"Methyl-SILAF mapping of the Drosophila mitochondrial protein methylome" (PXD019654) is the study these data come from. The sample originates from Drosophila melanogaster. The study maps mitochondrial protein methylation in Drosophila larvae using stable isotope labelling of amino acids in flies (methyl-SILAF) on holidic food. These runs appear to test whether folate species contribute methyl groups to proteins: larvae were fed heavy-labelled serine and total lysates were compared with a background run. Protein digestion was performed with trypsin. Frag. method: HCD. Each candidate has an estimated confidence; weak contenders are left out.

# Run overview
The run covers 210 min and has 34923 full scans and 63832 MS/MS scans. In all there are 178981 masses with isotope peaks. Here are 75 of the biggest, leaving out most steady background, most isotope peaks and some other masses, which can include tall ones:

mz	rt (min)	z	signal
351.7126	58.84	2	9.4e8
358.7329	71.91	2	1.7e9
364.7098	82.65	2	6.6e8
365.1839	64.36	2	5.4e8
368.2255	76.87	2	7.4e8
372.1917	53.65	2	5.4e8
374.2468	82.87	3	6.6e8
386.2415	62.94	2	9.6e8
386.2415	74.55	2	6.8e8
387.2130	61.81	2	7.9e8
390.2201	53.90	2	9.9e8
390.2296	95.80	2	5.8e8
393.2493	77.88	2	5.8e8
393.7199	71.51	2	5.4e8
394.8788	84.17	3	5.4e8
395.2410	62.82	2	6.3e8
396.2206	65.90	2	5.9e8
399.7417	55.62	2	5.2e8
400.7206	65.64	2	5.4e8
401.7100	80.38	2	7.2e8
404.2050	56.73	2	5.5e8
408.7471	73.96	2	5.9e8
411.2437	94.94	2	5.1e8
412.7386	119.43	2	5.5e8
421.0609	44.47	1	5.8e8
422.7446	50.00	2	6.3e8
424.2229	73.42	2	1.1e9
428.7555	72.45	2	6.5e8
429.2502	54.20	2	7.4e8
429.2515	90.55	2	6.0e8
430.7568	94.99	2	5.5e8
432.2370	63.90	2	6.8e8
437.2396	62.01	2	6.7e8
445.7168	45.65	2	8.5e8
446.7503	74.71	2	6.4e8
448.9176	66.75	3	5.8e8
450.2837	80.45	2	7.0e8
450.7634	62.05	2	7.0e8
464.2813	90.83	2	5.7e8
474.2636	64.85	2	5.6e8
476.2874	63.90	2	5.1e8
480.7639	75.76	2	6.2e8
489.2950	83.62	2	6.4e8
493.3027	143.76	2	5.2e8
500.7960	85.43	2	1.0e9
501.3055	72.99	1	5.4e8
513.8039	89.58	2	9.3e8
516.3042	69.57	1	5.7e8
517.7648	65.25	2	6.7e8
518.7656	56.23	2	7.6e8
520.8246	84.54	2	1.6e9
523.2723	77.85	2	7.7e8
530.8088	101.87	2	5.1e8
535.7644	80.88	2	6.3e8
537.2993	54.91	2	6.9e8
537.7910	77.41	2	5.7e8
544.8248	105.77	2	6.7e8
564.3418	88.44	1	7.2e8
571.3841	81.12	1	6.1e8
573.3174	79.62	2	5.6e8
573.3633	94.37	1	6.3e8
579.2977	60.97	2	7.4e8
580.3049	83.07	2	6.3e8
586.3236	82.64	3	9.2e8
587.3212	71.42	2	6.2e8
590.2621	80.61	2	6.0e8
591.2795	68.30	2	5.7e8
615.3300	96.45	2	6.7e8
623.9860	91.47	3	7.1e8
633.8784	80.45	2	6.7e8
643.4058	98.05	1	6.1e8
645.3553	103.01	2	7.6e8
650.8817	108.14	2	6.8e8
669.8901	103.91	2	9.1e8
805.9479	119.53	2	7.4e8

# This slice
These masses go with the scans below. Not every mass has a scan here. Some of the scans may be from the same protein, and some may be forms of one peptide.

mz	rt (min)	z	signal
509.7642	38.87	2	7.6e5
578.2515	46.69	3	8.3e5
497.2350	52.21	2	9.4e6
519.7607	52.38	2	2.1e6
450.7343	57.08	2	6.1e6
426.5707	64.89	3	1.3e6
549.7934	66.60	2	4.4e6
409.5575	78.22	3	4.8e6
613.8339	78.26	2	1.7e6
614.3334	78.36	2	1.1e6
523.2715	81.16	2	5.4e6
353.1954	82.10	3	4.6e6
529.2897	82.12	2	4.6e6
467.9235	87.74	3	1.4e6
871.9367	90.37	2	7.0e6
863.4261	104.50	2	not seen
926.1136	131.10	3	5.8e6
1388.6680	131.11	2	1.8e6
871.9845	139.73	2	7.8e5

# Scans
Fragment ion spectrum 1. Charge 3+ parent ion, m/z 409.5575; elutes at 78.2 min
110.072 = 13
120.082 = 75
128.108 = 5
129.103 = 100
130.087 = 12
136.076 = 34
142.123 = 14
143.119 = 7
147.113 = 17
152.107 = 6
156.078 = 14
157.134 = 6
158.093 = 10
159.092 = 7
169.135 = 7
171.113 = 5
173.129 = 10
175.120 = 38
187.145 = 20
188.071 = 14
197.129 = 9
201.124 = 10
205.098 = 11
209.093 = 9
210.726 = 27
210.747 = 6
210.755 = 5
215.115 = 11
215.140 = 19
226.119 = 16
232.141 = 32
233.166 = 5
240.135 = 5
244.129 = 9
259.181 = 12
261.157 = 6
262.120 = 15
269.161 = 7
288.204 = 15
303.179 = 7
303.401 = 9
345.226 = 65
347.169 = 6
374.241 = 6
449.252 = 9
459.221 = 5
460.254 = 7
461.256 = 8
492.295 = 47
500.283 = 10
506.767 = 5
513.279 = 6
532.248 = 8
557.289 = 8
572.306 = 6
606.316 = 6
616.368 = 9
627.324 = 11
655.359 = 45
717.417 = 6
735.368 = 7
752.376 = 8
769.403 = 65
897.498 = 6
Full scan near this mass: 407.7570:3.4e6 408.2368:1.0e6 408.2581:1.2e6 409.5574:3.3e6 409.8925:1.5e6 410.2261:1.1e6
Likeliest peptide: LTDKNYFLGR, confident
Marked peaks:
mz,ion
120.082,immonium F
769.403,y(6)
345.226,y(3)
492.295,y(4)
655.359,y(5)
175.120,y(1)
136.076,immonium Y
232.141,y(2)
187.145,a(2)
215.140,b(2)
215.115,y(2)-NH3
158.093,y(1)-NH3
244.129,DK internal
197.129,b(2)-H2O
449.252,y(7)^2
752.376,y(6)-NH3
557.289,y(9)^2
143.119,LG-CO internal
735.368,b(6)
572.306,b(5)
897.498,y(7)
459.221,TDKN internal
171.113,LG internal
506.767,y(8)^2

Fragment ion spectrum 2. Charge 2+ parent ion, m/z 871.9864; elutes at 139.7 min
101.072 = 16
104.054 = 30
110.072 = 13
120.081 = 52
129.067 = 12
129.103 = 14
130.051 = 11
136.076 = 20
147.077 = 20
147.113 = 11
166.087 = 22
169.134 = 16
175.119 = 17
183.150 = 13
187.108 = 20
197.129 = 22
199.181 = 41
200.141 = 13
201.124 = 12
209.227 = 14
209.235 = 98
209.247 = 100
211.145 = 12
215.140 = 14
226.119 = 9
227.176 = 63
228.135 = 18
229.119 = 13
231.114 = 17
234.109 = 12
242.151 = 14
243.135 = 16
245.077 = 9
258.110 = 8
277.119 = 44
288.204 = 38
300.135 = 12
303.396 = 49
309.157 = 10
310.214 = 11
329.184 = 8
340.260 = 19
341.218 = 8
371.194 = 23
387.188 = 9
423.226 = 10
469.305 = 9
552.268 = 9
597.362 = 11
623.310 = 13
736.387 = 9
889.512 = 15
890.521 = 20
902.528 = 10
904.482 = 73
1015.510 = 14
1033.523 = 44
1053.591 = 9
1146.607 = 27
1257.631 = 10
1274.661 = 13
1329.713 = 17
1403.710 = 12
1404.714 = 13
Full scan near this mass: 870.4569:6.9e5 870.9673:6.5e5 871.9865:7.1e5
Likeliest peptide: LLLEQIEPALAEFEK, confident
Marked peaks:
mz,ion
904.482,y(8)
227.176,b(2)
120.081,immonium F
1033.523,y(9)
199.181,a(2)
1146.607,y(10)
371.194,LEQ internal
340.260,b(3)
101.072,immonium Q
129.103,y(1)-H2O
1015.510,y(9)-H2O
1404.714,y(12) iso1
623.310,y(5)
1274.661,y(11)
1403.710,y(12)
597.362,b(5)
147.113,y(1)
1257.631,y(11)-NH3
423.226,y(3)
736.387,y(6)
469.305,b(4)
552.268,y(4)

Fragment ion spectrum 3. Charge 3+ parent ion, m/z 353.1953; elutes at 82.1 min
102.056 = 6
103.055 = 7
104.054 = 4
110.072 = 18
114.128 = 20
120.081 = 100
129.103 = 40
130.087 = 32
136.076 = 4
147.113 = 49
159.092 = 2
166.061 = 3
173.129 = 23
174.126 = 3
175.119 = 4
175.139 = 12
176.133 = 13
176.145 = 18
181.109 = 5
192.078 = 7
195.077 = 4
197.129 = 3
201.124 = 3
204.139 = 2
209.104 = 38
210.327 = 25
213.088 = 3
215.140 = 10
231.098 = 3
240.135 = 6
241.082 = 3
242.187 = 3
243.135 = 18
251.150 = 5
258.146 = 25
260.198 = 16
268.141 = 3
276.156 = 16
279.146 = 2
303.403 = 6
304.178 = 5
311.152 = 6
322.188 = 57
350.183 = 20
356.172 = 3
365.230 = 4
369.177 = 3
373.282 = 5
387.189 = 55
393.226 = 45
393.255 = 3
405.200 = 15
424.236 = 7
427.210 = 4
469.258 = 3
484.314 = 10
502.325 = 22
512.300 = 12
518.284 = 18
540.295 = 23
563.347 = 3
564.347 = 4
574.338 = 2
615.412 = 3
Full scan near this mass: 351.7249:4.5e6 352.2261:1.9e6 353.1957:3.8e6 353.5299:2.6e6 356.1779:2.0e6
Likeliest peptide: AHLAFLEEK, confident
Marked peaks:
mz,ion
120.081,immonium F
322.188,b(3)
387.189,y(3)-H2O
147.113,y(1)
393.226,b(4)
129.103,y(1)-H2O
209.104,b(2)
130.087,y(1)-NH3
258.146,y(2)-H2O
540.295,b(5)
110.072,immonium H
243.135,LE internal
518.284,y(4)
276.156,y(2)
405.200,y(3)
512.300,a(5)
215.140,LE-CO internal
102.056,immonium E
181.109,a(2)
251.150,HL internal
304.178,b(3)-H2O
365.230,a(4)
469.258,HLAF internal

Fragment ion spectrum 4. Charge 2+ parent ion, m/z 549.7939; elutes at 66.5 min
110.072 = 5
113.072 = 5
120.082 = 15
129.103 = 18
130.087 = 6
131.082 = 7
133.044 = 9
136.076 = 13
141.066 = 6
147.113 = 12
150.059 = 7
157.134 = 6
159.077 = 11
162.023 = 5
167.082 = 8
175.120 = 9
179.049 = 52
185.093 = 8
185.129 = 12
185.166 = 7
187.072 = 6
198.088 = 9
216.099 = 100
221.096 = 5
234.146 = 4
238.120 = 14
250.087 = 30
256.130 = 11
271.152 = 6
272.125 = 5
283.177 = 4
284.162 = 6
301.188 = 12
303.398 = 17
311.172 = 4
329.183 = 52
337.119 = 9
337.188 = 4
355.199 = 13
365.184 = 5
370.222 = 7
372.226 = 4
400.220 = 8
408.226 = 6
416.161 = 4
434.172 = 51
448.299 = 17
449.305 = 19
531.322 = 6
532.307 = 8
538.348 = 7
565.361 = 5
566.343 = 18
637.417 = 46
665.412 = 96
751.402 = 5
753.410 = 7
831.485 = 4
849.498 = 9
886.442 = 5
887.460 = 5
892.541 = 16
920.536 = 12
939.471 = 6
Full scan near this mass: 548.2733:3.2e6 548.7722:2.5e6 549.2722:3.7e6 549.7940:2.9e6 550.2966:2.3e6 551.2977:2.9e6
Likeliest peptide: NRVPVVPSAC[+57.0215], confident
Marked peaks:
mz,ion
665.412,b(6)
179.049,y(1)
434.172,y(4)
637.417,a(6)
250.087,y(2)
566.343,b(5)
892.541,a(9)
238.120,PSA-H2O internal
355.199,VPSA internal
920.536,b(9)
256.130,PSA internal
133.044,immonium C(cam)
849.498,b(8)
337.119,y(3)
538.348,a(5)
370.222,b(3)
271.152,b(2)
284.162,VPS internal
831.485,b(8)-H2O
416.161,y(4)-H2O

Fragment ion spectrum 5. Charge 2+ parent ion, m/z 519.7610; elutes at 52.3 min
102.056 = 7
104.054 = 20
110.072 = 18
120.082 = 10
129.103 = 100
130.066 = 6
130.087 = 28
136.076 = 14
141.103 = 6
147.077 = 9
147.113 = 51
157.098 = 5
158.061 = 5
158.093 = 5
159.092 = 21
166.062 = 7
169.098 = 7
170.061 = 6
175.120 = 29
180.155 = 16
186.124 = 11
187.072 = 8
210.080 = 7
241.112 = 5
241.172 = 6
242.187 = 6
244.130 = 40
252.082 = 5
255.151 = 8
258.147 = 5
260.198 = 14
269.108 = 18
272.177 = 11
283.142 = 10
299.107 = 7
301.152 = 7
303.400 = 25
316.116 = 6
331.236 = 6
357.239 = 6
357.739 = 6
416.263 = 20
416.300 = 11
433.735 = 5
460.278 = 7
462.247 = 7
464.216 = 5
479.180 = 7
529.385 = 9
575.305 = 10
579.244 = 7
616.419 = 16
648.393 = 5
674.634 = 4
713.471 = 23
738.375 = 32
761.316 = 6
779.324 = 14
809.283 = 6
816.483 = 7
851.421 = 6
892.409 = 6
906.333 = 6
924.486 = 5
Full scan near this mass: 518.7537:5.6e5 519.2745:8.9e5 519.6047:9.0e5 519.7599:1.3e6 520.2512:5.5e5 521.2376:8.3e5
Likeliest peptide: N[+0.9840]GKYDEAIK, confident
Marked peaks:
mz,ion
129.103,y(1)-H2O
147.113,y(1)
738.375,y(6)
130.087,y(1)-NH3
260.198,y(2)
136.076,immonium Y
779.324,b(7)
283.142,b(3)-H2O
575.305,y(5)
460.278,y(4)
102.056,immonium E
462.247,y(8)^2
579.244,b(5)
301.152,b(3)
479.180,YDEA internal
331.236,y(3)
761.316,b(7)-H2O
242.187,y(2)-H2O
892.409,b(8)
316.116,DEA internal
464.216,b(4)
433.735,y(7)^2

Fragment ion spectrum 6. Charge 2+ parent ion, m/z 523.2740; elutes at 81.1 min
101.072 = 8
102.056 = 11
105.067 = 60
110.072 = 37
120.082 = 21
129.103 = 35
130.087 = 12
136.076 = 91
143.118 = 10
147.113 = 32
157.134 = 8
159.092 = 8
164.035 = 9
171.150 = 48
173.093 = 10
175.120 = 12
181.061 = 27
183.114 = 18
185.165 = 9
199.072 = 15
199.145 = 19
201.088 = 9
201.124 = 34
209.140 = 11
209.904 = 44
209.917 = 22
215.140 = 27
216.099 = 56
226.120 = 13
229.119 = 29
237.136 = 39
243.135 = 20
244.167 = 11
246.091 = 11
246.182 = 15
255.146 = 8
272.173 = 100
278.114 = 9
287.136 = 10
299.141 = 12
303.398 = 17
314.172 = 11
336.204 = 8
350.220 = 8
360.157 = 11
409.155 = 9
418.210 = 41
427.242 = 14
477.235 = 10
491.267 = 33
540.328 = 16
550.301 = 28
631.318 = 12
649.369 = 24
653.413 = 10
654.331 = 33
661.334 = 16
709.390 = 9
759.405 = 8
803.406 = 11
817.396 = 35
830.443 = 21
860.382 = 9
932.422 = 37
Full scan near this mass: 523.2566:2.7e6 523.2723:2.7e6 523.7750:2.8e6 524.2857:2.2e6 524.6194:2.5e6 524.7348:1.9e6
Likeliest peptide: SQAELVHVY, doubtful; else LETAPFDPR, doubtful
Marked peaks for the leading candidate:
mz,ion
136.076,immonium Y
216.099,b(2)
418.210,y(3)
110.072,immonium H
830.443,y(7)
199.072,b(2)-NH3
102.056,immonium E
287.136,b(3)
101.072,immonium Q
759.405,y(6)

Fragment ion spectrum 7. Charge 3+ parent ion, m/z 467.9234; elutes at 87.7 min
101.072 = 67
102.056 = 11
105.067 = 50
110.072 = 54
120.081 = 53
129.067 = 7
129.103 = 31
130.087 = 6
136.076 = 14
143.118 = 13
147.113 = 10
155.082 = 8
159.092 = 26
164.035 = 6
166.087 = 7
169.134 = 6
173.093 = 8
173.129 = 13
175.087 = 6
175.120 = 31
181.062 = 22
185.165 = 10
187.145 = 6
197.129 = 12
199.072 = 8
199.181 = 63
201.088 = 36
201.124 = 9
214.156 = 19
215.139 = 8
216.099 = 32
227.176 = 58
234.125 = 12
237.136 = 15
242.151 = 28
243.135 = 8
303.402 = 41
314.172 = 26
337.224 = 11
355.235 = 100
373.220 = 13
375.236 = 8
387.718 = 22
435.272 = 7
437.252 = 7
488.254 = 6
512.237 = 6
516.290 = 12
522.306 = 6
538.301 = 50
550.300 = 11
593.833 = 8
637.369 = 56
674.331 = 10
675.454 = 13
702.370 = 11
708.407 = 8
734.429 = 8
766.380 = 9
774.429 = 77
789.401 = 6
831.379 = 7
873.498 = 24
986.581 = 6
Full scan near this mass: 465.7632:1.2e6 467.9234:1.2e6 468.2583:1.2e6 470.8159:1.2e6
Likeliest peptide: SQAELVHVYSLR, confident
Marked peaks:
mz,ion
774.429,y(6)
101.072,immonium Q
637.369,y(5)
110.072,immonium H
538.301,y(4)
216.099,b(2)
175.120,y(1)
314.172,AEL internal
873.498,y(7)
387.718,y(6)^2
136.076,immonium Y
102.056,immonium E
199.072,b(2)-NH3
375.236,y(3)
593.833,y(10)^2
437.252,y(7)^2
986.581,y(8)
512.237,b(5)-NH3

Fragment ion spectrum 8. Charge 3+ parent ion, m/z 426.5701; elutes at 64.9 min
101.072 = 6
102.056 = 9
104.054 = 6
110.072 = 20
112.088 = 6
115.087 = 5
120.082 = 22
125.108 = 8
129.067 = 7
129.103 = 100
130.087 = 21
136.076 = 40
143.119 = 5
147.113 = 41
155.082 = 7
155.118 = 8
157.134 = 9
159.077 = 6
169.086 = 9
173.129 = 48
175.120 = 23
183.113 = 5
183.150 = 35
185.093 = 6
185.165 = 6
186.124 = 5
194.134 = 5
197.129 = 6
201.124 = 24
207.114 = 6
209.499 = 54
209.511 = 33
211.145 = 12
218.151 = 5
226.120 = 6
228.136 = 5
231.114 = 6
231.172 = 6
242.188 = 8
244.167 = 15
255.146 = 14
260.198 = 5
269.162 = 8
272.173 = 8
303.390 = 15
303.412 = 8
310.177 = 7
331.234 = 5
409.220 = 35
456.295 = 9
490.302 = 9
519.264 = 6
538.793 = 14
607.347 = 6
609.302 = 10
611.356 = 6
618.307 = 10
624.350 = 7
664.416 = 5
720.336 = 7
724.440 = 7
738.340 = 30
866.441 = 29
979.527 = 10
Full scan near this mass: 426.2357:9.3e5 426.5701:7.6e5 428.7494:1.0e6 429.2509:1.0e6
Likeliest peptide: LSPLKEANNYK selected as M+1, confident
Marked peaks:
mz,ion
129.103,y(1)-H2O
173.129,a(2)
147.113,y(1)
136.076,immonium Y
738.340,y(6)
866.441,y(7)
201.124,b(2)
130.087,y(1)-NH3
538.793,y(9)^2
979.527,y(8)
609.302,y(5)
102.056,immonium E
720.336,y(6)-H2O
310.177,y(2)
183.113,b(2)-H2O

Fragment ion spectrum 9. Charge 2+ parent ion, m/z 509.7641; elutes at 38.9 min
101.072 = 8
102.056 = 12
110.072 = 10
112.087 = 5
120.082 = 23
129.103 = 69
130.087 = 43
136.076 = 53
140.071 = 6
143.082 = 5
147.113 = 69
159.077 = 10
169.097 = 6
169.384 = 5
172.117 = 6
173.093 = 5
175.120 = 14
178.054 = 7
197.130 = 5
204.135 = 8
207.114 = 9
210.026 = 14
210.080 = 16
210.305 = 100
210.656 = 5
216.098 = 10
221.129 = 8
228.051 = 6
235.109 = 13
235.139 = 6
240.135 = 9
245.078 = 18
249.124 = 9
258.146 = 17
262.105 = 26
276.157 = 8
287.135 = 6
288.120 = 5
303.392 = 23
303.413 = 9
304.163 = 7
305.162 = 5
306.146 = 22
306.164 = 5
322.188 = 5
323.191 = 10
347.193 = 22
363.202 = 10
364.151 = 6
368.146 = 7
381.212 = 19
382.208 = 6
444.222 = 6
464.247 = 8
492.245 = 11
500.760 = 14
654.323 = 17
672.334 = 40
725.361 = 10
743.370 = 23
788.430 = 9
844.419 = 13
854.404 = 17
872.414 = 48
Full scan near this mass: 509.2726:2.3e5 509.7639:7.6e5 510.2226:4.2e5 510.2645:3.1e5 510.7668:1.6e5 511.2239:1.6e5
Likeliest peptide: ETGRLDAEK, fairly confident
Marked peaks:
mz,ion
129.103,y(1)-H2O
147.113,y(1)
872.414,b(8)
130.087,y(1)-NH3
672.334,b(6)
743.370,b(7)
347.193,y(3)
854.404,b(8)-H2O
258.146,y(2)-H2O
654.323,b(6)-H2O
500.760,precursor-H2O^2
844.419,a(8)
102.056,a(1)
725.361,b(7)-H2O
788.430,y(7)
276.157,y(2)
444.222,b(4)
288.120,b(3)
112.087,immonium R-NH3

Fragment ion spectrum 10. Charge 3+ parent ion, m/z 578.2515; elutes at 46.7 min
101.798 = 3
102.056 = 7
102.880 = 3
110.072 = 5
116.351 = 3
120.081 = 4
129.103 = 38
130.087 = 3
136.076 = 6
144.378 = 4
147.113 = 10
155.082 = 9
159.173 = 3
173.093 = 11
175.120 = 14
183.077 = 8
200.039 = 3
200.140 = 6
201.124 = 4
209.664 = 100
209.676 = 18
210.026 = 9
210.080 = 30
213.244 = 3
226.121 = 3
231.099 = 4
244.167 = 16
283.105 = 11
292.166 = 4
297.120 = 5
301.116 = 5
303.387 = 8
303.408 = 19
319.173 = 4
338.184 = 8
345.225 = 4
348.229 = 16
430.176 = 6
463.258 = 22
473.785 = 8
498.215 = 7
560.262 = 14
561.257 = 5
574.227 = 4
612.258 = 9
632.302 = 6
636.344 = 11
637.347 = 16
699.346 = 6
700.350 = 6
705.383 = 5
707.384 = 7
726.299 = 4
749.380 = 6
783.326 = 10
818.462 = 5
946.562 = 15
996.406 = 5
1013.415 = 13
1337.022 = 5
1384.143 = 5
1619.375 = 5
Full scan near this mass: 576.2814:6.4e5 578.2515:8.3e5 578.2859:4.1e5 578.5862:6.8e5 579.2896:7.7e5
Likeliest peptide: EANNYKTEGNNC[+57.0215]YR, confident
Marked peaks:
mz,ion
175.120,y(1)
1013.415,y(8)
173.093,a(2)
783.326,y(6)
612.258,y(4)
183.077,b(2)-H2O
338.184,y(2)
498.215,y(3)
102.056,a(1)
136.076,immonium Y
297.120,b(3)-H2O
726.299,y(5)
574.227,b(5)-H2O

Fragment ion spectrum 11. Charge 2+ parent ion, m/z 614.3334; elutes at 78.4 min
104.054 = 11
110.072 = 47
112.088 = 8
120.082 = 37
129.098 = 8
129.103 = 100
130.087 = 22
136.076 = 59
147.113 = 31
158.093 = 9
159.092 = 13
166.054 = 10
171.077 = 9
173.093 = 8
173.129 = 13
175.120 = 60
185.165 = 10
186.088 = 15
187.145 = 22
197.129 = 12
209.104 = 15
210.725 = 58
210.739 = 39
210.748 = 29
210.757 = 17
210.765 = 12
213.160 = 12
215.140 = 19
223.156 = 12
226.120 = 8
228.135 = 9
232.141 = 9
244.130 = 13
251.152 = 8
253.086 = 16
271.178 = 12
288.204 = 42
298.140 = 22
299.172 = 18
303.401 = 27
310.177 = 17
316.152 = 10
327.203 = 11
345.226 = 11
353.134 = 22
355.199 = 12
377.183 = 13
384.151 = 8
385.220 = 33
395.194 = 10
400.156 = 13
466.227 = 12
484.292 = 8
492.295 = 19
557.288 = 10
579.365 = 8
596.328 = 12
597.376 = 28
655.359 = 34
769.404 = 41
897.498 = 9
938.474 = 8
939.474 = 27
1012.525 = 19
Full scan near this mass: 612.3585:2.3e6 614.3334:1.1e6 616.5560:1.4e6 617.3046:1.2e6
Likeliest peptide: LTDKNYFLGR selected as M+1, confident
Marked peaks:
mz,ion
175.120,y(1)
136.076,immonium Y
769.404,y(6)
120.082,immonium F
655.359,y(5)
187.145,a(2)
492.295,y(4)
1012.525,y(8)
215.140,b(2)
197.129,b(2)-H2O
345.226,y(3)
557.288,y(9)^2
232.141,y(2)
897.498,y(7)
158.093,y(1)-NH3
112.088,immonium R-NH3

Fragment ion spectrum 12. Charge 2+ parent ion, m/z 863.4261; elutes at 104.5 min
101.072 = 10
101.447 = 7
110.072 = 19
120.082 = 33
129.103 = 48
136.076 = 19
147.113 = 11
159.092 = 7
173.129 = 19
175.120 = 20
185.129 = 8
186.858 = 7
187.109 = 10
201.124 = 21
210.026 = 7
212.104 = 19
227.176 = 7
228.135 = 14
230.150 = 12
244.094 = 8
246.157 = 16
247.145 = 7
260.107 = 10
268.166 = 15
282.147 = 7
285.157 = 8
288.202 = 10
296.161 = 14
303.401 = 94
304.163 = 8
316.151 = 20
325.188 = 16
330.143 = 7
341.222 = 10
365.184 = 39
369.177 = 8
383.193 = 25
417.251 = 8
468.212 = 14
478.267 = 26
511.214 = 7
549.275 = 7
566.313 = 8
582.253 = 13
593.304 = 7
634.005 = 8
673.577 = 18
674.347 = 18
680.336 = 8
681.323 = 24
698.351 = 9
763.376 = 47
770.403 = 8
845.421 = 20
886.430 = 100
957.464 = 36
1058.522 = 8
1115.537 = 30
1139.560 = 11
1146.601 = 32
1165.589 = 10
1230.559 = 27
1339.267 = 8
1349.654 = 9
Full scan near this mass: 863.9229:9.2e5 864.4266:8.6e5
Likeliest peptide: [-17.0265]-QAISLDGTAPDQELER, confident
Marked peaks:
mz,ion
886.430,y(7)
763.376,y(14)-H2O^2
365.184,b(4)-H2O
957.464,y(8)
1115.537,y(10)
1230.559,y(11)
478.267,b(5)-H2O
383.193,b(4)
316.151,SLD internal
175.120,y(1)
674.347,y(5)
268.166,a(3)
296.161,b(3)
101.072,immonium Q
304.163,y(2)
1058.522,y(9)
417.251,y(3)

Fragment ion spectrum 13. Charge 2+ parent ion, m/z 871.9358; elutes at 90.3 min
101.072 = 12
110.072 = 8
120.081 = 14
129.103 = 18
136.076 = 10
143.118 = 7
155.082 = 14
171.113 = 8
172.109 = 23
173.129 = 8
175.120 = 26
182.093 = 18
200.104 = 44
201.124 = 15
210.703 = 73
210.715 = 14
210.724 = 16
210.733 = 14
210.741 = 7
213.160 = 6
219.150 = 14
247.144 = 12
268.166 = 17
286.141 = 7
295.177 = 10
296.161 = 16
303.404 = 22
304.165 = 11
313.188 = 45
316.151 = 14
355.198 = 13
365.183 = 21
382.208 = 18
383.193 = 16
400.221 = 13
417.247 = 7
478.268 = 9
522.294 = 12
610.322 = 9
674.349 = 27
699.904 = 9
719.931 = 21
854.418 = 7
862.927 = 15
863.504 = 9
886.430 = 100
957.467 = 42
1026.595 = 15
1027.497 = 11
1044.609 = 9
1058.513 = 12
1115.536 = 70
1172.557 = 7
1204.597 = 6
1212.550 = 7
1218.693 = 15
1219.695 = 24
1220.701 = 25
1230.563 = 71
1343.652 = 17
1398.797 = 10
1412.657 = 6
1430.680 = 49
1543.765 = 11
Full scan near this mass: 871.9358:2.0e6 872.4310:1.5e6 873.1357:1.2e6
Compared with scan 12, the neutral mass is about 17.02 Da heavier. Recurring here: scan 12's y(2), y(3), y(5), y(7), y(8), y(9), y(10) and y(11). Shifted by that mass: scan 12's b(3) to 313.188, b(4) to 400.221.
Likeliest peptide: QAISLDGTAPDQELER, confident
Marked peaks:
mz,ion
886.430,y(7)
1230.563,y(11)
1115.536,y(10)
1430.680,y(13)
313.188,b(3)
200.104,b(2)
957.467,y(8)
674.349,y(5)
175.120,y(1)
172.109,a(2)
182.093,b(2)-H2O
382.208,b(4)-H2O
1343.652,y(12)
296.161,b(3)-NH3
383.193,b(4)-NH3
201.124,IS internal
862.927,precursor-H2O^2
316.151,SLD internal
400.221,b(4)
101.072,a(1)
1058.513,y(9)
304.165,y(2)
1543.765,y(14)
295.177,b(3)-H2O
610.322,b(6)-H2O
173.129,IS-CO internal
1212.550,y(11)-H2O
286.141,LDG internal
417.247,y(3)
1412.657,y(13)-H2O

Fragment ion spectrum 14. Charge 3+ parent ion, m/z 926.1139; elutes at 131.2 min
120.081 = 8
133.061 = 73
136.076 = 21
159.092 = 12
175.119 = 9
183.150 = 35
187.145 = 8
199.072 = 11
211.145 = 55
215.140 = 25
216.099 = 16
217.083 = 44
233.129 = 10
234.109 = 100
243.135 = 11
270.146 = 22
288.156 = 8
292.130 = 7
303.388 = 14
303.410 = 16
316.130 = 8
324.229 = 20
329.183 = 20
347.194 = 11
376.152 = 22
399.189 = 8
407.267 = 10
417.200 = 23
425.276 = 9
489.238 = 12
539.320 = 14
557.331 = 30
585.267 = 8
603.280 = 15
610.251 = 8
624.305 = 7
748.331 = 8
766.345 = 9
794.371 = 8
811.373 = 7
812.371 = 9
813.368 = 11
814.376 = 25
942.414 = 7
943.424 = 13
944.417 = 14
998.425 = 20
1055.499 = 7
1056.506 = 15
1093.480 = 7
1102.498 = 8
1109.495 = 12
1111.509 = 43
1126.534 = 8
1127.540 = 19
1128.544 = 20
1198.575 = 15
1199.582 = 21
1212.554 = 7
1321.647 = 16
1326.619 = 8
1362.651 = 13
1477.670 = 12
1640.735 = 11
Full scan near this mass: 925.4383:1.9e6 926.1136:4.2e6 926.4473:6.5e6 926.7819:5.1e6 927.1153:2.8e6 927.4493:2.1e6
Likeliest peptide: SSIEWYQNTPPAEHSYSELPLLTN, fairly confident
Marked peaks:
mz,ion
234.109,y(2)
133.061,y(1)
211.145,LP internal
217.083,y(2)-NH3
183.150,LP-CO internal
557.331,y(5)
215.140,LT internal
417.200,b(4)
270.146,b(3)-H2O
136.076,immonium Y
324.229,LPL internal
329.183,y(3)-H2O
216.099,y(2)-H2O
603.280,b(5)
539.320,y(5)-H2O
1109.495,b(9)
159.092,immonium W
1640.735,b(14)
347.194,y(3)
243.135,IE internal
425.276,PLLT internal
766.345,b(6)
288.156,b(3)
187.145,LT-CO internal
316.130,EW internal
585.267,b(5)-H2O
399.189,b(4)-H2O
748.331,b(6)-H2O
292.130,YQ internal

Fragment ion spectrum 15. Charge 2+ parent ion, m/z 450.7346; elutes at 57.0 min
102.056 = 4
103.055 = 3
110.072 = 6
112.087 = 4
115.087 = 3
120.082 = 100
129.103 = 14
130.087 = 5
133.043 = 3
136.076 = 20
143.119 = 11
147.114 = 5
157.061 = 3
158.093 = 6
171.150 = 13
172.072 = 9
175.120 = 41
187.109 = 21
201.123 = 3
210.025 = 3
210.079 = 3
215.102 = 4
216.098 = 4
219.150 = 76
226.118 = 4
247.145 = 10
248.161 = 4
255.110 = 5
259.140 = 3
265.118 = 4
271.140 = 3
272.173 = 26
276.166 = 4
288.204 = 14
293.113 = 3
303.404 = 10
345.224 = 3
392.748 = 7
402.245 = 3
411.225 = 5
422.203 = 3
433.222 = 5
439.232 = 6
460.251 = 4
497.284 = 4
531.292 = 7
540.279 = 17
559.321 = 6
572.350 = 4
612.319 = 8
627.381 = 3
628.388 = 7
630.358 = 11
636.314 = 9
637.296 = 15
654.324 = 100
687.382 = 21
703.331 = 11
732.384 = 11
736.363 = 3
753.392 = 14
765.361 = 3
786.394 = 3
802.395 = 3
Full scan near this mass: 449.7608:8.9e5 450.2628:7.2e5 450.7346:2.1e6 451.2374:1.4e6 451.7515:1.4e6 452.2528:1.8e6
Likeliest peptide: FVNTYTR, confident
Marked peaks:
mz,ion
120.082,immonium F
654.324,y(5)
219.150,a(2)
175.120,y(1)
136.076,immonium Y
540.279,y(4)
637.296,y(5)-NH3
753.392,y(6)
247.145,b(2)
636.314,y(5)-H2O
439.232,y(3)
158.093,y(1)-NH3
276.166,y(2)
112.087,immonium R-NH3
265.118,TY internal
216.098,NT internal
259.140,y(2)-NH3
422.203,y(3)-NH3
736.363,y(6)-NH3

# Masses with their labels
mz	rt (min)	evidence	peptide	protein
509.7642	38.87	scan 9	ETGRLDAEK	Tom70
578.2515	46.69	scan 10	EANNYKTEGNNC[+57.0215]YR	Tom70
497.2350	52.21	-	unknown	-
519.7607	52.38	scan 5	N[+0.9840]GKYDEAIK	Tom70
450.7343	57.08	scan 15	FVNTYTR	Tom70
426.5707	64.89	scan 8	LSPLKEANNYK selected as M+1	Tom70
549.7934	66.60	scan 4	NRVPVVPSAC[+57.0215]	Tom70
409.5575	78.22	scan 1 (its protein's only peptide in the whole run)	LTDKNYFLGR	AT22563p1 (G7H7Y4) (rests on one peptide)
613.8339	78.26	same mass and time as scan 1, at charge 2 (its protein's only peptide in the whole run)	LTDKNYFLGR	AT22563p1 (G7H7Y4) (rests on one peptide)
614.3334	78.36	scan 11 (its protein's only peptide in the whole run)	LTDKNYFLGR selected as M+1	AT22563p1 (G7H7Y4) (rests on one peptide)
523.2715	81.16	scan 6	SQAELVHVY (only a guess)	Tom70, if the peptide is right
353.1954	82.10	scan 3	AHLAFLEEK	Tom70
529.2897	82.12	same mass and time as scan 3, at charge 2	AHLAFLEEK	Tom70
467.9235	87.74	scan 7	SQAELVHVYSLR	Tom70
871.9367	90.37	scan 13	QAISLDGTAPDQELER	Tom70
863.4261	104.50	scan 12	[-17.0265]-QAISLDGTAPDQELER	Tom70
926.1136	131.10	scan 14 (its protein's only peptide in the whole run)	SSIEWYQNTPPAEHSYSELPLLTN	mt:CoI (rests on one peptide)
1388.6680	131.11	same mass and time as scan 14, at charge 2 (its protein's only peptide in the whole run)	SSIEWYQNTPPAEHSYSELPLLTN	mt:CoI (rests on one peptide)
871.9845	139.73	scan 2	LLLEQIEPALAEFEK	Tom70

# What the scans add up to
- Scans 2, 3, 4, 5, 7, 8, 9, 10, 12, 13 and 15: 10 peptides of RE66761p (Tom70, Q8MT29). These scans cover residues 58-73, 84-111, 210-218, 222-238, 265-273, 379-393 and 544-555 of its 589 residues. Scan 6 may belong here too.